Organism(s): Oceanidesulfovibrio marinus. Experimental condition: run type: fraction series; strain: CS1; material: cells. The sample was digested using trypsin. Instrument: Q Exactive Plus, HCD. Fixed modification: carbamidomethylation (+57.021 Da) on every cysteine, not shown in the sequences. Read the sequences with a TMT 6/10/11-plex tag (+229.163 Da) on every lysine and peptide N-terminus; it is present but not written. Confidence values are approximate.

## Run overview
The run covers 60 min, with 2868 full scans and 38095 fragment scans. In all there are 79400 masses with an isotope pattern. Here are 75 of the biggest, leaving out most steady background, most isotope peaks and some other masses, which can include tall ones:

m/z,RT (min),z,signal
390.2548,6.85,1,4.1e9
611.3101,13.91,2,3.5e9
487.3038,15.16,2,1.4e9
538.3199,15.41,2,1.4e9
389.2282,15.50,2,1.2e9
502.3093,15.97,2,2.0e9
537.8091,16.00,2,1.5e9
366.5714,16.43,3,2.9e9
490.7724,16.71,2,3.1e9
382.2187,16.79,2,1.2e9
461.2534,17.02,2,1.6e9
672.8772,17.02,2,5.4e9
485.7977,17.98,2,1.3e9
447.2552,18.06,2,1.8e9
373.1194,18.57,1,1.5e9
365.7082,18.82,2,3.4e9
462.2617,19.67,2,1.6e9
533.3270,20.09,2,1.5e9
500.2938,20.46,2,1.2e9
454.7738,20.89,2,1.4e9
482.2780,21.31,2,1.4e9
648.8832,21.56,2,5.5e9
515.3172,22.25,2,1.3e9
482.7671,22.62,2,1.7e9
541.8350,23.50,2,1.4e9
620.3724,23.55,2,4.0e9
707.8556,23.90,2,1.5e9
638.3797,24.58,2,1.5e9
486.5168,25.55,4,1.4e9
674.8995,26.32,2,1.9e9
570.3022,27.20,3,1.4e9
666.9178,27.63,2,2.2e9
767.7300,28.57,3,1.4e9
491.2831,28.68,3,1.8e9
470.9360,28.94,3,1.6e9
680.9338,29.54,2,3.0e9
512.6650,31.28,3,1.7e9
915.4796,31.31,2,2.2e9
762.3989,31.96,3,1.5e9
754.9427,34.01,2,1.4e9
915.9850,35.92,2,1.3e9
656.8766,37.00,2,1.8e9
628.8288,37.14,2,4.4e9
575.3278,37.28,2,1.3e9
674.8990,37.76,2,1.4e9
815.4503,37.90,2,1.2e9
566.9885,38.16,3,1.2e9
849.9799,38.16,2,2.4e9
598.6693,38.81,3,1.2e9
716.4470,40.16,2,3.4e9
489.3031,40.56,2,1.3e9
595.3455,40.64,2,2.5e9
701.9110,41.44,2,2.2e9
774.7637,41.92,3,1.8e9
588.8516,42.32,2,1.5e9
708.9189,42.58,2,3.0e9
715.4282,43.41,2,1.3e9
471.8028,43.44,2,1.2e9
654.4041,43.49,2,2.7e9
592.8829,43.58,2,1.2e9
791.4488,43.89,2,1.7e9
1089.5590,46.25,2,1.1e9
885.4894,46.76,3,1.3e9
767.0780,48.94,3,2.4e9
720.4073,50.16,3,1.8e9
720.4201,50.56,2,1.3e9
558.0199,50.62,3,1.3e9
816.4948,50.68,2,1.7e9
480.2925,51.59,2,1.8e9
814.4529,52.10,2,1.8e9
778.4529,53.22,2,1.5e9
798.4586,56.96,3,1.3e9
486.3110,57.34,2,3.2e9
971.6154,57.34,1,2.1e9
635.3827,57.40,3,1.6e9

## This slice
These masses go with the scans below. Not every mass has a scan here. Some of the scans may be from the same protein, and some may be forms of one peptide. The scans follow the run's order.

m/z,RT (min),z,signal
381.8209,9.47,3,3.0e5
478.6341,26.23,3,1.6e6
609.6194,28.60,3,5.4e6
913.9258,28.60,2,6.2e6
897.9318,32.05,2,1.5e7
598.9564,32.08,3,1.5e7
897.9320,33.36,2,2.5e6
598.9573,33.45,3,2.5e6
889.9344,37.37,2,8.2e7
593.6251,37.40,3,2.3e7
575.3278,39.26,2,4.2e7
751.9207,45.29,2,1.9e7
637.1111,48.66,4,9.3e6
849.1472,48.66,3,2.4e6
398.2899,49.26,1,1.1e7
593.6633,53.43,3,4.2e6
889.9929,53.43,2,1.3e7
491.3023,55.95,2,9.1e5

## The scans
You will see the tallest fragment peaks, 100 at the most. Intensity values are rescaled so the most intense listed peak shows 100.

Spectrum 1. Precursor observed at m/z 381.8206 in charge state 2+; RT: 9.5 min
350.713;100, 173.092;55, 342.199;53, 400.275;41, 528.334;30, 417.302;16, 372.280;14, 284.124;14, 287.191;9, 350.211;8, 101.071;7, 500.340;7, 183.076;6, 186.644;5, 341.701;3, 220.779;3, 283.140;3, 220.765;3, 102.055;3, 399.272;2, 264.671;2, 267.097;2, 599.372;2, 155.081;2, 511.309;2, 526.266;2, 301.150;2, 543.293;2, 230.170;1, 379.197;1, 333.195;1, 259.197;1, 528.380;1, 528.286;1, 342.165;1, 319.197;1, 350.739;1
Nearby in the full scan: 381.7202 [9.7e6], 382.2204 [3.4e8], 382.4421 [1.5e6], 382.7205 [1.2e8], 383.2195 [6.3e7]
Leading candidate: unidentified

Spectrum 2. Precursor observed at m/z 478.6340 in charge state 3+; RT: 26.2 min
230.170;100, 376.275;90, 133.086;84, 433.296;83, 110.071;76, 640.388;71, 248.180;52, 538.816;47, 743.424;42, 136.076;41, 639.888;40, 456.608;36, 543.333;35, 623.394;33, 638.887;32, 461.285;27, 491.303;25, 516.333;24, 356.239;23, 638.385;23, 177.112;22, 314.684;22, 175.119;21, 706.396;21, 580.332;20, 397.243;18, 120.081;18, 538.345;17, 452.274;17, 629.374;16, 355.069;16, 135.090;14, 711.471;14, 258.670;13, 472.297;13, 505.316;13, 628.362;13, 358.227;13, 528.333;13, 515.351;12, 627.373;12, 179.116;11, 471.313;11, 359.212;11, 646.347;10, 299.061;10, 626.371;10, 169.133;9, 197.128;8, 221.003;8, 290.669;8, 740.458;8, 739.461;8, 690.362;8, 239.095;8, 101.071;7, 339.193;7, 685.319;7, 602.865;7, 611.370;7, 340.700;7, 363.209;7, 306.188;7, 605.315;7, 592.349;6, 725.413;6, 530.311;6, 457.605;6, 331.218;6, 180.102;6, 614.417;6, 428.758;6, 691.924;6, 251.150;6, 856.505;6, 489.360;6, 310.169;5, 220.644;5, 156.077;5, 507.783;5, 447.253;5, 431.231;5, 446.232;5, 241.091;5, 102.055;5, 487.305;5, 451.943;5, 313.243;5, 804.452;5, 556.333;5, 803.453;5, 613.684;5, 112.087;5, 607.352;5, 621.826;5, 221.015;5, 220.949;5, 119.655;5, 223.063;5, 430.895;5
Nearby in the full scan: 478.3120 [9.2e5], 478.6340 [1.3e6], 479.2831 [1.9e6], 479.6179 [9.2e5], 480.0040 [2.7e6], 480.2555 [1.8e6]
Leading candidate: ELAYPVRK (80%)
Source protein: Small ribosomal subunit protein bS6 (rpsF, A0A6P1ZKC4), if the peptide is right
Assigned peaks:
ion	m/z
imm E	102.055
imm R-NH3	112.087
imm Y	136.076
cleaved tag	230.170
a1	331.218
y4-NH3++	356.239
b1	359.212
y1	376.275
b2	472.297
y2-NH3	515.351
y7++	538.345
b3	543.333
y3-NH3	614.417
b4	706.396
y4-NH3	711.471
b5	803.453
b5 13C	804.452
Looks chimeric with: QLGTNLM[+15.9949]GK [z=3] - y2 433.296, b2 471.313, b3 528.333, y3 580.332, b5 743.424, b6 856.505

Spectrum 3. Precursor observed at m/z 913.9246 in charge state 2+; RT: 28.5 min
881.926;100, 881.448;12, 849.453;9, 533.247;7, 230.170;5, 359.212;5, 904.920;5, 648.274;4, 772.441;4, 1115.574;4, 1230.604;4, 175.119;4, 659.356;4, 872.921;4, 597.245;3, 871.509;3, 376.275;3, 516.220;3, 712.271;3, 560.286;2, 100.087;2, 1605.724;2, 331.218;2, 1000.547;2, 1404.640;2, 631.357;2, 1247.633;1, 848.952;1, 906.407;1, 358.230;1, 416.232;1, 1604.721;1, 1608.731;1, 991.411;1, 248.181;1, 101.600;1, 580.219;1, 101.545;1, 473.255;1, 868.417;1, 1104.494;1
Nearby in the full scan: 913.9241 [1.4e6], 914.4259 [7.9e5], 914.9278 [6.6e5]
Leading candidate: EGGSVIVEDDW[+31.9898]GM[+15.9949]R (90%)
Source protein: Small ribosomal subunit protein bS6 (rpsF, A0A6P1ZKC4)
Assigned peaks:
ion	m/z
y1	175.119
cleaved tag	230.170
a1	331.218
b1	359.212
b2	416.232
b3	473.255
y4-CH4SO	533.247
b4	560.286
y4-NH3	580.219
y4	597.245
a5	631.357
y5-CH4SO	648.274
b5	659.356
y5	712.271
b6	772.441
b7	871.509
parent-CH4SO++	881.926
parent-H2O++	904.920
y8-CH4SO	991.411
b8	1000.547
y9-CH4SO	1104.494
b9	1115.574
b10	1230.604
y13-CH4SO	1404.640

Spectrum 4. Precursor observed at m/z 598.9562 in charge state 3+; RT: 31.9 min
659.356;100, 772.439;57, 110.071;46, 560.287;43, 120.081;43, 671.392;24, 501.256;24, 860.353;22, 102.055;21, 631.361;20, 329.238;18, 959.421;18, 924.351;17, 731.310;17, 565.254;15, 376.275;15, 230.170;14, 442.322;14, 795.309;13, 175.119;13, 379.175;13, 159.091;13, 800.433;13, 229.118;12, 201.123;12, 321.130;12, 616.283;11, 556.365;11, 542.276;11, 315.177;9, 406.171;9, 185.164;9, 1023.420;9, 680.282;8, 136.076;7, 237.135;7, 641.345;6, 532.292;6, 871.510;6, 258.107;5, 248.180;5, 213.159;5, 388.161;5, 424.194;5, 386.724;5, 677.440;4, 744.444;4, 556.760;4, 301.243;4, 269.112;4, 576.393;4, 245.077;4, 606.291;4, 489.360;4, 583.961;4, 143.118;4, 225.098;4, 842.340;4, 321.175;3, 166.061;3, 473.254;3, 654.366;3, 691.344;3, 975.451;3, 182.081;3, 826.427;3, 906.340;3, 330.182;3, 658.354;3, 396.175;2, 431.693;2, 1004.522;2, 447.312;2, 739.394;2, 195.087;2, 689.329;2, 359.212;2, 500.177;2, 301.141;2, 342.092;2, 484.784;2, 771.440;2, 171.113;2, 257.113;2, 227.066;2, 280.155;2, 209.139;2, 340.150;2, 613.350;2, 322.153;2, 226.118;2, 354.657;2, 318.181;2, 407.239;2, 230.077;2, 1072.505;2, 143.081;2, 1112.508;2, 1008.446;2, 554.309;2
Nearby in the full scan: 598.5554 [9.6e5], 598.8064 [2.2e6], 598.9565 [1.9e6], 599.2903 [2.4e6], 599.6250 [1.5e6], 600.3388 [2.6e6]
Compared with scan 3, the neutral mass is about 31.99 Da lighter. The peaks in common include scan 3's b1, b3, b4, b5, b6, b7 and y1. Shifted by that mass: that scan's y4 to 565.254, y5 to 680.282.
Leading candidate: EGGSVIVEDDWGM[+15.9949]R (99%)
Source protein: Small ribosomal subunit protein bS6 (rpsF, A0A6P1ZKC4)
Assigned peaks:
ion	m/z
imm E	102.055
imm W	159.091
y1	175.119
cleaved tag	230.170
y3-CH4SO	315.177
y2	322.153
b1	359.212
y3	379.175
b3	473.254
y4-CH4SO	501.256
a4	532.292
b4-H2O	542.276
b4	560.287
y4	565.254
y5-CH4SO	616.283
a5	631.361
b5-H2O	641.345
b5	659.356
y5	680.282
y6-CH4SO	731.310
a6	744.444
b6	772.439
y6	795.309
y7-CH4SO	860.353
b7	871.510
y7-H2O	906.340
y7	924.351
y8-CH4SO	959.421
y8	1023.420
y9-CH4SO	1072.505

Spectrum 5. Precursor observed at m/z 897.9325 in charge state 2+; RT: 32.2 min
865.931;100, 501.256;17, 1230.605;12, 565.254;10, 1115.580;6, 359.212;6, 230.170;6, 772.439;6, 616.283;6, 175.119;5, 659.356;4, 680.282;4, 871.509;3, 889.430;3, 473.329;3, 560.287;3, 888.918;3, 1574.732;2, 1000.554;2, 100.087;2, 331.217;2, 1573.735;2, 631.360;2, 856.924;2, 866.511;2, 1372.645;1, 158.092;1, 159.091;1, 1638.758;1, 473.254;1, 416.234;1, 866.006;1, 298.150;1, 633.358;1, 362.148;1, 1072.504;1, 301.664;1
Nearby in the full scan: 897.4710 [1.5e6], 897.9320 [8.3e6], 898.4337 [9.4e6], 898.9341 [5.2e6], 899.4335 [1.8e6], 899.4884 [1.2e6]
The same neutral mass as scan 4, at another charge and at about the same time. The peaks in common include scan 4's b3, b4, b5, b6, b7, y1, y4 and y5.
Leading candidate: EGGSVIVEDDWGM[+15.9949]R (99%)
Source protein: Small ribosomal subunit protein bS6 (rpsF, A0A6P1ZKC4)
Assigned peaks:
ion	m/z
y1-NH3	158.092
imm W	159.091
y1	175.119
cleaved tag	230.170
a1	331.217
b1	359.212
y3-NH3	362.148
b2	416.234
b3	473.254
y4-CH4SO	501.256
b4	560.287
y4	565.254
y5-CH4SO	616.283
a5	631.360
b5	659.356
y5	680.282
b6	772.439
parent-CH4SO++	865.931
b7	871.509
parent-H2O++	888.918
b8	1000.554
y9-CH4SO	1072.504
b9	1115.580
b10	1230.605
y13-CH4SO	1372.645

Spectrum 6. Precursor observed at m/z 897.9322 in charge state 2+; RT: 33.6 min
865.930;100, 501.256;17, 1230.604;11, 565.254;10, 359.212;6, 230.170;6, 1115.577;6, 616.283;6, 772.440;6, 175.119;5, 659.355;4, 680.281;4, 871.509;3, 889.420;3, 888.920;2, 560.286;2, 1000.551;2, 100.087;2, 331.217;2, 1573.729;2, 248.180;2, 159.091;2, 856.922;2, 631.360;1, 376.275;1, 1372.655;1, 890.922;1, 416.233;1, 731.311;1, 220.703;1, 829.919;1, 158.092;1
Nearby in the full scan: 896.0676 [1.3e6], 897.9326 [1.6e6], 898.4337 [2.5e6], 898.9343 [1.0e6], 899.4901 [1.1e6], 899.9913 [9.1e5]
The same precursor as scan 5. Shared peaks include that scan's b6, b7, b8, b9, b10, y1, y4 and y5.
Leading candidate: EGGSVIVEDDWGM[+15.9949]R (99%)
Source protein: Small ribosomal subunit protein bS6 (rpsF, A0A6P1ZKC4)
Assigned peaks:
ion	m/z
y1-NH3	158.092
imm W	159.091
y1	175.119
cleaved tag	230.170
a1	331.217
b1	359.212
b2	416.233
y4-CH4SO	501.256
b4	560.286
y4	565.254
y5-CH4SO	616.283
a5	631.360
b5	659.355
y5	680.281
y6-CH4SO	731.311
b6	772.440
parent-CH4SO++	865.930
b7	871.509
parent-H2O++	888.920
parent-NH3++	889.420
b8	1000.551
b9	1115.577
b10	1230.604
y13-CH4SO	1372.655

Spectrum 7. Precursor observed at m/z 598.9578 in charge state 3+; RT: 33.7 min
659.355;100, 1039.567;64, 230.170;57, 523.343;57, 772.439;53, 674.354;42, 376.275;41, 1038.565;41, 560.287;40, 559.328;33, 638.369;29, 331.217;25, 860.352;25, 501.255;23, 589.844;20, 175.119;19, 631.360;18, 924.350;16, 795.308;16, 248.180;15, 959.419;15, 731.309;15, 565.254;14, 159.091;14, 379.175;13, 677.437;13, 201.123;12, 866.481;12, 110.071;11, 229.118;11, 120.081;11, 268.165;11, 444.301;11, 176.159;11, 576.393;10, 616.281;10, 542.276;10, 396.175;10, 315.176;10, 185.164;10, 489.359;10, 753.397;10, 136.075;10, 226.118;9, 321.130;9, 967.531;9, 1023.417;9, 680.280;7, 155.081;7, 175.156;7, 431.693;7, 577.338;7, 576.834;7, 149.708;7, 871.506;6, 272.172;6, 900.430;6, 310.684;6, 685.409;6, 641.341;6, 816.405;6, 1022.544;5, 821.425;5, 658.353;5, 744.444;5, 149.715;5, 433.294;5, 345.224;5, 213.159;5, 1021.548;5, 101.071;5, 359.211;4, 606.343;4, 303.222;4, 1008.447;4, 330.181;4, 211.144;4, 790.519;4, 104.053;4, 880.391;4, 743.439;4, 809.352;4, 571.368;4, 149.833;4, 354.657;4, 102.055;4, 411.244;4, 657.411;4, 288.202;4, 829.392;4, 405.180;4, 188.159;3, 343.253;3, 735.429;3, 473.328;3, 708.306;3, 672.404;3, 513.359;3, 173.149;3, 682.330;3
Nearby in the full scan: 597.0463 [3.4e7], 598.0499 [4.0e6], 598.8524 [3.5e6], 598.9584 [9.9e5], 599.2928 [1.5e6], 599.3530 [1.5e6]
Same neutral mass as scan 5, at another charge, but 2 min later. The peaks in common include that scan's b1, b4, b5, b6, b7, y1, y4 and y5.
Leading candidate: EGGSVIVEDDWGM[+15.9949]R (99%)
Source protein: Small ribosomal subunit protein bS6 (rpsF, A0A6P1ZKC4)
Assigned peaks:
ion	m/z
imm E	102.055
imm M	104.053
imm W	159.091
y1	175.119
cleaved tag	230.170
y3-CH4SO	315.176
a1	331.217
b1	359.211
y3	379.175
y4-CH4SO	501.255
b4-H2O	542.276
b4	560.287
y4	565.254
y5-CH4SO	616.281
a5	631.360
b5-H2O	641.341
b5	659.355
y5	680.280
y6-CH4SO	731.309
a6	744.444
b6	772.439
y6	795.308
y7-CH4SO	860.352
b7	871.506
y7	924.350
y8-CH4SO	959.419
y8	1023.417

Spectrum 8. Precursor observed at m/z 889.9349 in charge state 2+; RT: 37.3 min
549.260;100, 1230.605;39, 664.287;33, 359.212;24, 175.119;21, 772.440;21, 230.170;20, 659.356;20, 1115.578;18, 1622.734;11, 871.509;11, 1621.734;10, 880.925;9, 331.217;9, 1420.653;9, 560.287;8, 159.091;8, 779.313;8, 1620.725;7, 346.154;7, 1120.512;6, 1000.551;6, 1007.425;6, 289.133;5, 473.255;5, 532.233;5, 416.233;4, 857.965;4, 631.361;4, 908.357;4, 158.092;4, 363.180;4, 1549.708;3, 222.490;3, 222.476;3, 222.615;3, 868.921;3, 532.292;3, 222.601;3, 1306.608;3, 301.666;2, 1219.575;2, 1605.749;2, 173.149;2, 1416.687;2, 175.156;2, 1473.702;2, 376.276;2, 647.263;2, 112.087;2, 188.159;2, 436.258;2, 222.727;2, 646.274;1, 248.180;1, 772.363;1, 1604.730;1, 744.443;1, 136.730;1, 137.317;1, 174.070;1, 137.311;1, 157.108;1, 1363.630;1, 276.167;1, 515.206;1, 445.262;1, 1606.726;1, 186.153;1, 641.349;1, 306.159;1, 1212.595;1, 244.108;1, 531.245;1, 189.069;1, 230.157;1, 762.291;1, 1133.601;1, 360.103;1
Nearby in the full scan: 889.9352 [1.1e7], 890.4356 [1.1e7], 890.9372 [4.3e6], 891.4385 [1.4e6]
Relative to scan 4, the neutral mass is about 15.99 Da lighter. Shared peaks include that scan's b1, b3, b4, b5, b6, b7 and y1. Moved by the same mass: that scan's y2 to 306.159, y3 to 363.180, y4 to 549.260, y5 to 664.287, y6 to 779.313.
Leading candidate: EGGSVIVEDDWGMR (99%)
Source protein: Small ribosomal subunit protein bS6 (rpsF, A0A6P1ZKC4)
Assigned peaks:
ion	m/z
imm R-NH3	112.087
y1-H2O	157.108
y1-NH3	158.092
imm W	159.091
y1	175.119
internal-GM	189.069
cleaved tag	230.170
internal-WG	244.108
y2-NH3	289.133
y2	306.159
a1	331.217
y3-NH3	346.154
b1	359.212
internal-EDD	360.103
y3	363.180
b2	416.233
a3	445.262
b3	473.255
y4-NH3	532.233
a4	532.292
y4	549.260
b4	560.287
a5	631.361
b5-H2O	641.349
y5-H2O	646.274
y5-NH3	647.263
b5	659.356
y5	664.287
a6	744.443
y6-NH3	762.291
b6	772.440
y6	779.313
b7	871.509
parent-H2O++	880.925
y7	908.357
b8	1000.551
y8	1007.425
b9	1115.578
y9	1120.512
b10-H2O	1212.595
y10	1219.575
b10	1230.605
y11	1306.608
y12	1363.630
b11	1416.687
y13	1420.653
b12	1473.702

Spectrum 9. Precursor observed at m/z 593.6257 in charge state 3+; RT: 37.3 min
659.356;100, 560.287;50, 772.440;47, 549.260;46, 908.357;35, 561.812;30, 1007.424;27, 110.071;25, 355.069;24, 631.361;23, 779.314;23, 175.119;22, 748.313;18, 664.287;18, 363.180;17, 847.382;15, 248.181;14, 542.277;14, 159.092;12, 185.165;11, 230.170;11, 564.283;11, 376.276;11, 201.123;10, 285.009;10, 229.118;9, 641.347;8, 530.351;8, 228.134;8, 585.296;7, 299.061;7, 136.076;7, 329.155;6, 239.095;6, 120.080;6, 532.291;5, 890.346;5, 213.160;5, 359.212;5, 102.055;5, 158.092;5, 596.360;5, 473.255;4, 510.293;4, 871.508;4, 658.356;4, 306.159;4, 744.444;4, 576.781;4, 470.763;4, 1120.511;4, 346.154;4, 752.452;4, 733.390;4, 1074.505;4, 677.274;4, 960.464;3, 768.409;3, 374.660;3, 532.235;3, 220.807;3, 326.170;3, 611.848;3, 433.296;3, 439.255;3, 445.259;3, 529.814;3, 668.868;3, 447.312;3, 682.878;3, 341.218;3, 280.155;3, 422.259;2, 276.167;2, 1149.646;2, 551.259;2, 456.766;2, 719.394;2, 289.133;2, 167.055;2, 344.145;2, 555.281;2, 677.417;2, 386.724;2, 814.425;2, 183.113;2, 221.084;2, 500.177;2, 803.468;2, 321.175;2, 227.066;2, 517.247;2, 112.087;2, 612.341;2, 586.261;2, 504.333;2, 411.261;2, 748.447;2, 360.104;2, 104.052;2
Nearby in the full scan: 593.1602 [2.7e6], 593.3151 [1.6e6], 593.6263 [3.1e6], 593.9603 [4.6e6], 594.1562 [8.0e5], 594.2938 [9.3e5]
Same neutral mass as scan 8, at another charge and at about the same time. Recurring here: scan 8's y2, y3, y4, y5, y6, y7, y8 and y9.
Leading candidate: EGGSVIVEDDWGMR (99%)
Source protein: Small ribosomal subunit protein bS6 (rpsF, A0A6P1ZKC4)
Assigned peaks:
ion	m/z
imm E	102.055
imm M	104.052
imm R-NH3	112.087
y1-NH3	158.092
imm W	159.092
y1	175.119
internal-VI-CO	185.165
internal-VE-CO	201.123
internal-VI	213.160
internal-VE	229.118
cleaved tag	230.170
y2-NH3	289.133
y2	306.159
internal-VED	344.145
y3-NH3	346.154
b1	359.212
internal-EDD	360.104
y3	363.180
a3	445.259
b3	473.255
y4-NH3	532.235
a4	532.291
b4-H2O	542.277
y4	549.260
b4	560.287
a5	631.361
b5-H2O	641.347
b5	659.356
y5	664.287
a6	744.444
b6	772.440
y6	779.314
b7	871.508
y7-H2O	890.346
y7	908.357
y8	1007.424
y9	1120.511

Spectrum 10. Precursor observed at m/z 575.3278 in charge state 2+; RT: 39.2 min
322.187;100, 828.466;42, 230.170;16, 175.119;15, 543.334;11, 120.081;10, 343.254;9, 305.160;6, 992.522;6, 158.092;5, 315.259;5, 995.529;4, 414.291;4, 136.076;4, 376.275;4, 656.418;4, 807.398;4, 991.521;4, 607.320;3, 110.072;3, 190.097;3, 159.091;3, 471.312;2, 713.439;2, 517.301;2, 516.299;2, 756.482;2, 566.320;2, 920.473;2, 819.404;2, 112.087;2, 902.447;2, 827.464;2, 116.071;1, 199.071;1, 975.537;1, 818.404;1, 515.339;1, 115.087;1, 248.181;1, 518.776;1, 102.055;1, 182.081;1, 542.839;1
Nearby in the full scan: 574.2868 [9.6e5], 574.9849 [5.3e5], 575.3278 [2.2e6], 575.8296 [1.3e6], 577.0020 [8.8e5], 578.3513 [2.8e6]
Leading candidate: LAELGDFR (99%)
Source protein: Efflux RND transporter periplasmic adaptor subunit (E8L03_17480, A0ABX6NKD8)
Assigned peaks:
ion	m/z
imm E	102.055
imm R-NH3	112.087
imm F	120.081
y1-NH3	158.092
y1	175.119
cleaved tag	230.170
y2-NH3	305.160
a1	315.259
y2	322.187
b1	343.254
b2	414.291
a3	515.339
b3	543.334
parent-H2O++	566.320
y5	607.320
b4	656.418
b5	713.439
y7	807.398
b6	828.466
b7	975.537

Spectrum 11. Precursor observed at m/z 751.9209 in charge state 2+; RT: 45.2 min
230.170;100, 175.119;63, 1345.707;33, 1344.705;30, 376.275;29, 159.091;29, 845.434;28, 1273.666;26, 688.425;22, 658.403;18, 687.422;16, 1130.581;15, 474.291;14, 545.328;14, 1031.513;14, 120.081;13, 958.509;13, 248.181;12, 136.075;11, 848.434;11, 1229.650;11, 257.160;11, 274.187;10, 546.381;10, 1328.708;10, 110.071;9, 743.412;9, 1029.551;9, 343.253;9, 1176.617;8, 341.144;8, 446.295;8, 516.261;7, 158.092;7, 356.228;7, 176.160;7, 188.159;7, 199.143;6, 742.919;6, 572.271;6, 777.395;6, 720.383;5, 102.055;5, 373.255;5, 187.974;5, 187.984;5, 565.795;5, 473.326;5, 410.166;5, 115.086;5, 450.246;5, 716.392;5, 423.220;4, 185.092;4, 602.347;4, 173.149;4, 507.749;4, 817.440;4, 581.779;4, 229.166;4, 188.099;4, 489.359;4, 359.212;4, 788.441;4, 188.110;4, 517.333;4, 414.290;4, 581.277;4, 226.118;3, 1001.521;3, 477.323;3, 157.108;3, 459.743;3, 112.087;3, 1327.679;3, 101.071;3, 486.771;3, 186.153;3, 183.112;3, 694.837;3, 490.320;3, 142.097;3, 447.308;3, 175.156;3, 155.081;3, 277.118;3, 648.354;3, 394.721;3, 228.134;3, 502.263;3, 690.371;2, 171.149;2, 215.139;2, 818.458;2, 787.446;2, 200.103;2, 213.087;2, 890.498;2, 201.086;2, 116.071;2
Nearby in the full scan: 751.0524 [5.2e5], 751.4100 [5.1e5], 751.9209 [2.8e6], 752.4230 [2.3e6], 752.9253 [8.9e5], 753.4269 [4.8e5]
Leading candidate: PFAGNEWVVVR (99%)
Source protein: Precorrin-8X methylmutase (E8L03_10355, A0ABX6NFD0)
Assigned peaks:
ion	m/z
imm E	102.055
imm R-NH3	112.087
imm F	120.081
y1-H2O	157.108
y1-NH3	158.092
imm W	159.091
y1	175.119
cleaved tag	230.170
y2-NH3	257.160
y2	274.187
y3-NH3	356.228
y3	373.255
a2	446.295
b2	474.291
a3	517.333
b3	545.328
b4	602.347
y5	658.403
b5	716.392
parent-H2O++	742.919
parent-NH3++	743.412
y6	787.446
a6	817.440
b6	845.434
y8	958.509
y9	1029.551
b7	1031.513
b8	1130.581
y10	1176.617
b9	1229.650
b10	1328.708

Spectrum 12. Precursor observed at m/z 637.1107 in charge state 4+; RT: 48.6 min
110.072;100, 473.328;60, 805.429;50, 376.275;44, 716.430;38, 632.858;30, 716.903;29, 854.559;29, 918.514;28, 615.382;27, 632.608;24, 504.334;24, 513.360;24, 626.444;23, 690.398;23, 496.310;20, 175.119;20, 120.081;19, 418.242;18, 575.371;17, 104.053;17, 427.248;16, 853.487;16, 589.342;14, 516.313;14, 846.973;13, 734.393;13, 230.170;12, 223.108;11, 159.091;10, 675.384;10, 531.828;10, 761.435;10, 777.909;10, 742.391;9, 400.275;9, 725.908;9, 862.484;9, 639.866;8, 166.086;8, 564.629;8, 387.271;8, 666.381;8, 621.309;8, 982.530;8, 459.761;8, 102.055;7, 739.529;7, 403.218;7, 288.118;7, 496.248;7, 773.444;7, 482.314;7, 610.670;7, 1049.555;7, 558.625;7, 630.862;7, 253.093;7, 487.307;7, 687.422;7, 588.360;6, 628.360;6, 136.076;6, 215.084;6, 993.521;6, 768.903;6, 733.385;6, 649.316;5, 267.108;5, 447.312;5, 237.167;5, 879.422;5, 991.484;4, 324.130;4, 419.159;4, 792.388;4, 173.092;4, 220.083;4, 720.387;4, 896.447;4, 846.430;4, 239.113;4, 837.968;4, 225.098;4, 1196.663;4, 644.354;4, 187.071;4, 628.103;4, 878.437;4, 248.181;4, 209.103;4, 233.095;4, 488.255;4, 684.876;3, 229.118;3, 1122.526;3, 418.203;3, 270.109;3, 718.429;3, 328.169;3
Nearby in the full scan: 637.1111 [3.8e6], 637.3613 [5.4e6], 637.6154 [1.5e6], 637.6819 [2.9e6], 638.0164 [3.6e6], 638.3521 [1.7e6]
Leading candidate: AVILLDHADTATLEHTVEVLR (99%)
Source protein: Histidinol phosphate phosphatase domain-containing protein (DQK91_09415, A0A6P1ZHQ8)
Assigned peaks:
ion	m/z
imm E	102.055
imm H	110.072
internal-TA	173.092
y1	175.119
internal-AD	187.071
internal-HA	209.103
internal-DH-CO	225.098
internal-LD	229.118
cleaved tag	230.170
internal-HT	239.113
internal-DH	253.093
internal-EH	267.108
internal-ADT-H2O	270.109
internal-ADT	288.118
internal-DHA	324.130
y3	387.271
b2	400.275
y7-H2O++	418.242
y7++	427.248
b7-H2O++	487.307
b7++	496.310
b3	513.360
y4	516.313
b8++	531.828
y15+++	564.629
b9++	589.342
b15+++	610.670
y5	615.382
b4	626.444
b10-H2O++	630.862
parent-H2O++++	632.608
parent-NH3++++	632.858
b10++	639.866
b16+++	644.354
b11-H2O++	666.381
b11++	675.384
y12++	684.876
y6	716.430
b12-H2O++	716.903
b18+++	720.387
b12++	725.908
y13-H2O++	733.385
b5	739.529
y13++	742.391
y14-H2O++	768.903
b13-H2O++	773.444
y14++	777.909
b14-H2O++	837.968
b14++	846.973
y7	853.487
b6	854.559
y8	982.530
y10	1196.663

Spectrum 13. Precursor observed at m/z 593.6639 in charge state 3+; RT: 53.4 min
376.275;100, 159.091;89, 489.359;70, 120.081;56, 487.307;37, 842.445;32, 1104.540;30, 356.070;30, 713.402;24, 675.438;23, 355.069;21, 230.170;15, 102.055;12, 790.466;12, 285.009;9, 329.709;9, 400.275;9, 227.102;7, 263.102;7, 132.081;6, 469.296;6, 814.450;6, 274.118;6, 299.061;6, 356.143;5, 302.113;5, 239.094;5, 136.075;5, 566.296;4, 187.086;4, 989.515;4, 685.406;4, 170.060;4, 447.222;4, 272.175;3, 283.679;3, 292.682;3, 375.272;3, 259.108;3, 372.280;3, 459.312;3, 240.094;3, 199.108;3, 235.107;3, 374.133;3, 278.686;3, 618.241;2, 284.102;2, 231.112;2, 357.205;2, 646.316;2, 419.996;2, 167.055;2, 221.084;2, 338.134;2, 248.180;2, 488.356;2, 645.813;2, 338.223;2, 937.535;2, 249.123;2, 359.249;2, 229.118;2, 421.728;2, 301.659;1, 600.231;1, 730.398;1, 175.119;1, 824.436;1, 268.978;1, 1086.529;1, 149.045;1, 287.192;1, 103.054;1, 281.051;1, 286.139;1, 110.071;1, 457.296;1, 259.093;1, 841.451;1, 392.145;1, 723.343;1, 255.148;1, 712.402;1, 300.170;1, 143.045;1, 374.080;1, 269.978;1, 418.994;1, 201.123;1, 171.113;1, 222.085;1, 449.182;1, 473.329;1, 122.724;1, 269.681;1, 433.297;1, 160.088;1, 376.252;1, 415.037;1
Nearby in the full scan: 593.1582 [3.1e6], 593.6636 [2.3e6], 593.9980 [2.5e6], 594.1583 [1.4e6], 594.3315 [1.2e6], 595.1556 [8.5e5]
Leading candidate: GLSPEEFDWLK (99%)
Source protein: Efflux RND transporter periplasmic adaptor subunit (E8L03_17480, A0ABX6NKD8)
Assigned peaks:
ion	m/z
imm E	102.055
imm F	120.081
imm W	159.091
internal-PE-CO	199.108
internal-LS	201.123
internal-PE	227.102
cleaved tag	230.170
internal-FD-CO	235.107
internal-EE	259.093
internal-FD	263.102
internal-WL-CO	272.175
internal-DW-CO	274.118
b1	287.192
internal-WL	300.170
internal-DW	302.113
y3-NH3++	329.709
internal-PEE-H2O	338.134
y3++	338.223
internal-PEE	356.143
y1-NH3	359.249
a2	372.280
internal-EFD-H2O	374.133
y1	376.275
internal-EFD	392.145
b2	400.275
internal-FDW	449.182
a3	459.312
b3-H2O	469.296
b3	487.307
y2	489.359
internal-PEEFD	618.241
y3	675.438
a5	685.406
b5	713.402
y4	790.466
a6	814.450
b6-H2O	824.436
b6	842.445
y5	937.535
b7	989.515
b8-H2O	1086.529
b8	1104.540

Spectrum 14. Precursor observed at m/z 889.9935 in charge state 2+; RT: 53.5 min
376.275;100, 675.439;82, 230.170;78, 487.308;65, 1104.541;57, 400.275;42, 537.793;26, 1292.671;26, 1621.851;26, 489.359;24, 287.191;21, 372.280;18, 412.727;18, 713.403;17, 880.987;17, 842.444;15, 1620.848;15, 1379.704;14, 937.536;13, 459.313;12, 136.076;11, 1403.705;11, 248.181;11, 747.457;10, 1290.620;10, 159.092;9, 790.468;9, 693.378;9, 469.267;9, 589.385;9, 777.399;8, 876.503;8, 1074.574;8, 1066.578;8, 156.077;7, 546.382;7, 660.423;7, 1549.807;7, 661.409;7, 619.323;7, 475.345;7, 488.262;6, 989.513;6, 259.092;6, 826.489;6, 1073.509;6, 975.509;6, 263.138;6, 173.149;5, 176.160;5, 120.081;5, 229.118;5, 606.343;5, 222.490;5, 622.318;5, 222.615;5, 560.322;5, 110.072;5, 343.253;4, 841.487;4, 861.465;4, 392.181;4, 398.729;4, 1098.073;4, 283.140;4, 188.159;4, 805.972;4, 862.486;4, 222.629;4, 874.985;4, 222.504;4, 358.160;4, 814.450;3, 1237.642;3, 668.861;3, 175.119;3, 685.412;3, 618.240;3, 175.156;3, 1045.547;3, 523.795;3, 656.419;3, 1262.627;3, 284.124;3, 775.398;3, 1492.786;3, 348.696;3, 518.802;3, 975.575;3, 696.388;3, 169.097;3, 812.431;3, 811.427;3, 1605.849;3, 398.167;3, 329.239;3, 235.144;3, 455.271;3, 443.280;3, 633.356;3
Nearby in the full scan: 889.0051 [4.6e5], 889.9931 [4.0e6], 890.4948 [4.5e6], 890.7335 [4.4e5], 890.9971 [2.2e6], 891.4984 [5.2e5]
Same neutral mass as scan 13, in a different charge state and at about the same time. Recurring here: that scan's b6, b7, b8, y1, y2, y3, y4 and y5.
Leading candidate: GLSPEEFDWLK (99%)
Source protein: Efflux RND transporter periplasmic adaptor subunit (E8L03_17480, A0ABX6NKD8)
Assigned peaks:
ion	m/z
imm F	120.081
imm W	159.092
cleaved tag	230.170
internal-EE	259.092
b1	287.191
a2	372.280
y1	376.275
b2	400.275
a3	459.313
y5++	469.267
b3	487.308
y2	489.359
internal-PEEFD	618.240
y3	675.439
a5	685.412
b5	713.403
y4	790.468
a6	814.450
b6	842.444
parent-H2O++	880.987
y5	937.536
b7	989.513
y6	1066.578
b8	1104.541
a9	1262.627
b9	1290.620
y8	1292.671
y9	1379.704
b10	1403.705
y10	1492.786

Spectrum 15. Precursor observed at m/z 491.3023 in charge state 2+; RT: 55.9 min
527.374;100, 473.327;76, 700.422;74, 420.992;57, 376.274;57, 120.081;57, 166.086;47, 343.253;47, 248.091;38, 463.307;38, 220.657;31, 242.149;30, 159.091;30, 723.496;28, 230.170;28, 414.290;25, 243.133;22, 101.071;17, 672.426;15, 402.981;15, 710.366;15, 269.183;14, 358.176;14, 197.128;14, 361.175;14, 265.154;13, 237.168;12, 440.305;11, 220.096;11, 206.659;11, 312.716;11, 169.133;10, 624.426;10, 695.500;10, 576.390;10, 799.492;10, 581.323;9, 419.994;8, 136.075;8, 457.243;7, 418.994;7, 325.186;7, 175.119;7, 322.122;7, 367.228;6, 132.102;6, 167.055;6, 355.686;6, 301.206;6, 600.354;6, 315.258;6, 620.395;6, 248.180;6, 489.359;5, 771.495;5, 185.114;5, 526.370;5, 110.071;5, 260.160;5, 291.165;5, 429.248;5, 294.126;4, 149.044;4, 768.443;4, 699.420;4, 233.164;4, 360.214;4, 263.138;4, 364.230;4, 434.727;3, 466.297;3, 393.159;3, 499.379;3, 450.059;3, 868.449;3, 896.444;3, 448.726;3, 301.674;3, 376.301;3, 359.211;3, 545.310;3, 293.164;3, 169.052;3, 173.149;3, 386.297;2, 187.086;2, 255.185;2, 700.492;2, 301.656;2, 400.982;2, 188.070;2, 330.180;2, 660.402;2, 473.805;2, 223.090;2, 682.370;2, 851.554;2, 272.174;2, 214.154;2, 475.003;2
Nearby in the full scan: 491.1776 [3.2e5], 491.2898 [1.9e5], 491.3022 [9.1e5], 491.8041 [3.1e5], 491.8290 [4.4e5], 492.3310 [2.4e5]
Leading candidate: unassigned

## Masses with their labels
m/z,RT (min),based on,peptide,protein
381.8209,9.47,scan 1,not assigned,-
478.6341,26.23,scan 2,ELAYPVRK (uncertain),"rpsF, if the peptide is right"
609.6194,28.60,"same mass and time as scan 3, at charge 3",EGGSVIVEDDW[+31.9898]GM[+15.9949]R,rpsF
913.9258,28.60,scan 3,EGGSVIVEDDW[+31.9898]GM[+15.9949]R,rpsF
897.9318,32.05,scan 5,EGGSVIVEDDWGM[+15.9949]R,rpsF
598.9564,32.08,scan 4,EGGSVIVEDDWGM[+15.9949]R,rpsF
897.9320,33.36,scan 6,EGGSVIVEDDWGM[+15.9949]R,rpsF
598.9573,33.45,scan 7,EGGSVIVEDDWGM[+15.9949]R,rpsF
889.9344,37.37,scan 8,EGGSVIVEDDWGMR,rpsF
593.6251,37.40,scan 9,EGGSVIVEDDWGMR,rpsF
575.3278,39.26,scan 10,LAELGDFR,Efflux RND transporter periplasmic adaptor subunit (A0ABX6NKD8)
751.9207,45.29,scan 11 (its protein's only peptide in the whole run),PFAGNEWVVVR,Precorrin-8X methylmutase (A0ABX6NFD0) (rests on one peptide)
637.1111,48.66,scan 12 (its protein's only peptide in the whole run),AVILLDHADTATLEHTVEVLR,Histidinol phosphate phosphatase domain-containing protein (A0A6P1ZHQ8) (rests on one peptide)
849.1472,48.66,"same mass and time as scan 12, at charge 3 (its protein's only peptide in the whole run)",AVILLDHADTATLEHTVEVLR,Histidinol phosphate phosphatase domain-containing protein (A0A6P1ZHQ8) (rests on one peptide)
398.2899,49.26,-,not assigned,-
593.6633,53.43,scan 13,GLSPEEFDWLK,Efflux RND transporter periplasmic adaptor subunit (A0ABX6NKD8)
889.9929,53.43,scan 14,GLSPEEFDWLK,Efflux RND transporter periplasmic adaptor subunit (A0ABX6NKD8)
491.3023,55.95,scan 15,not assigned,-

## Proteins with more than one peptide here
- Scans 10, 13 and 14: 2 peptides of Efflux RND transporter periplasmic adaptor subunit (E8L03_17480, A0ABX6NKD8). These scans cover residues 199-206 and 213-223 of its 349 residues.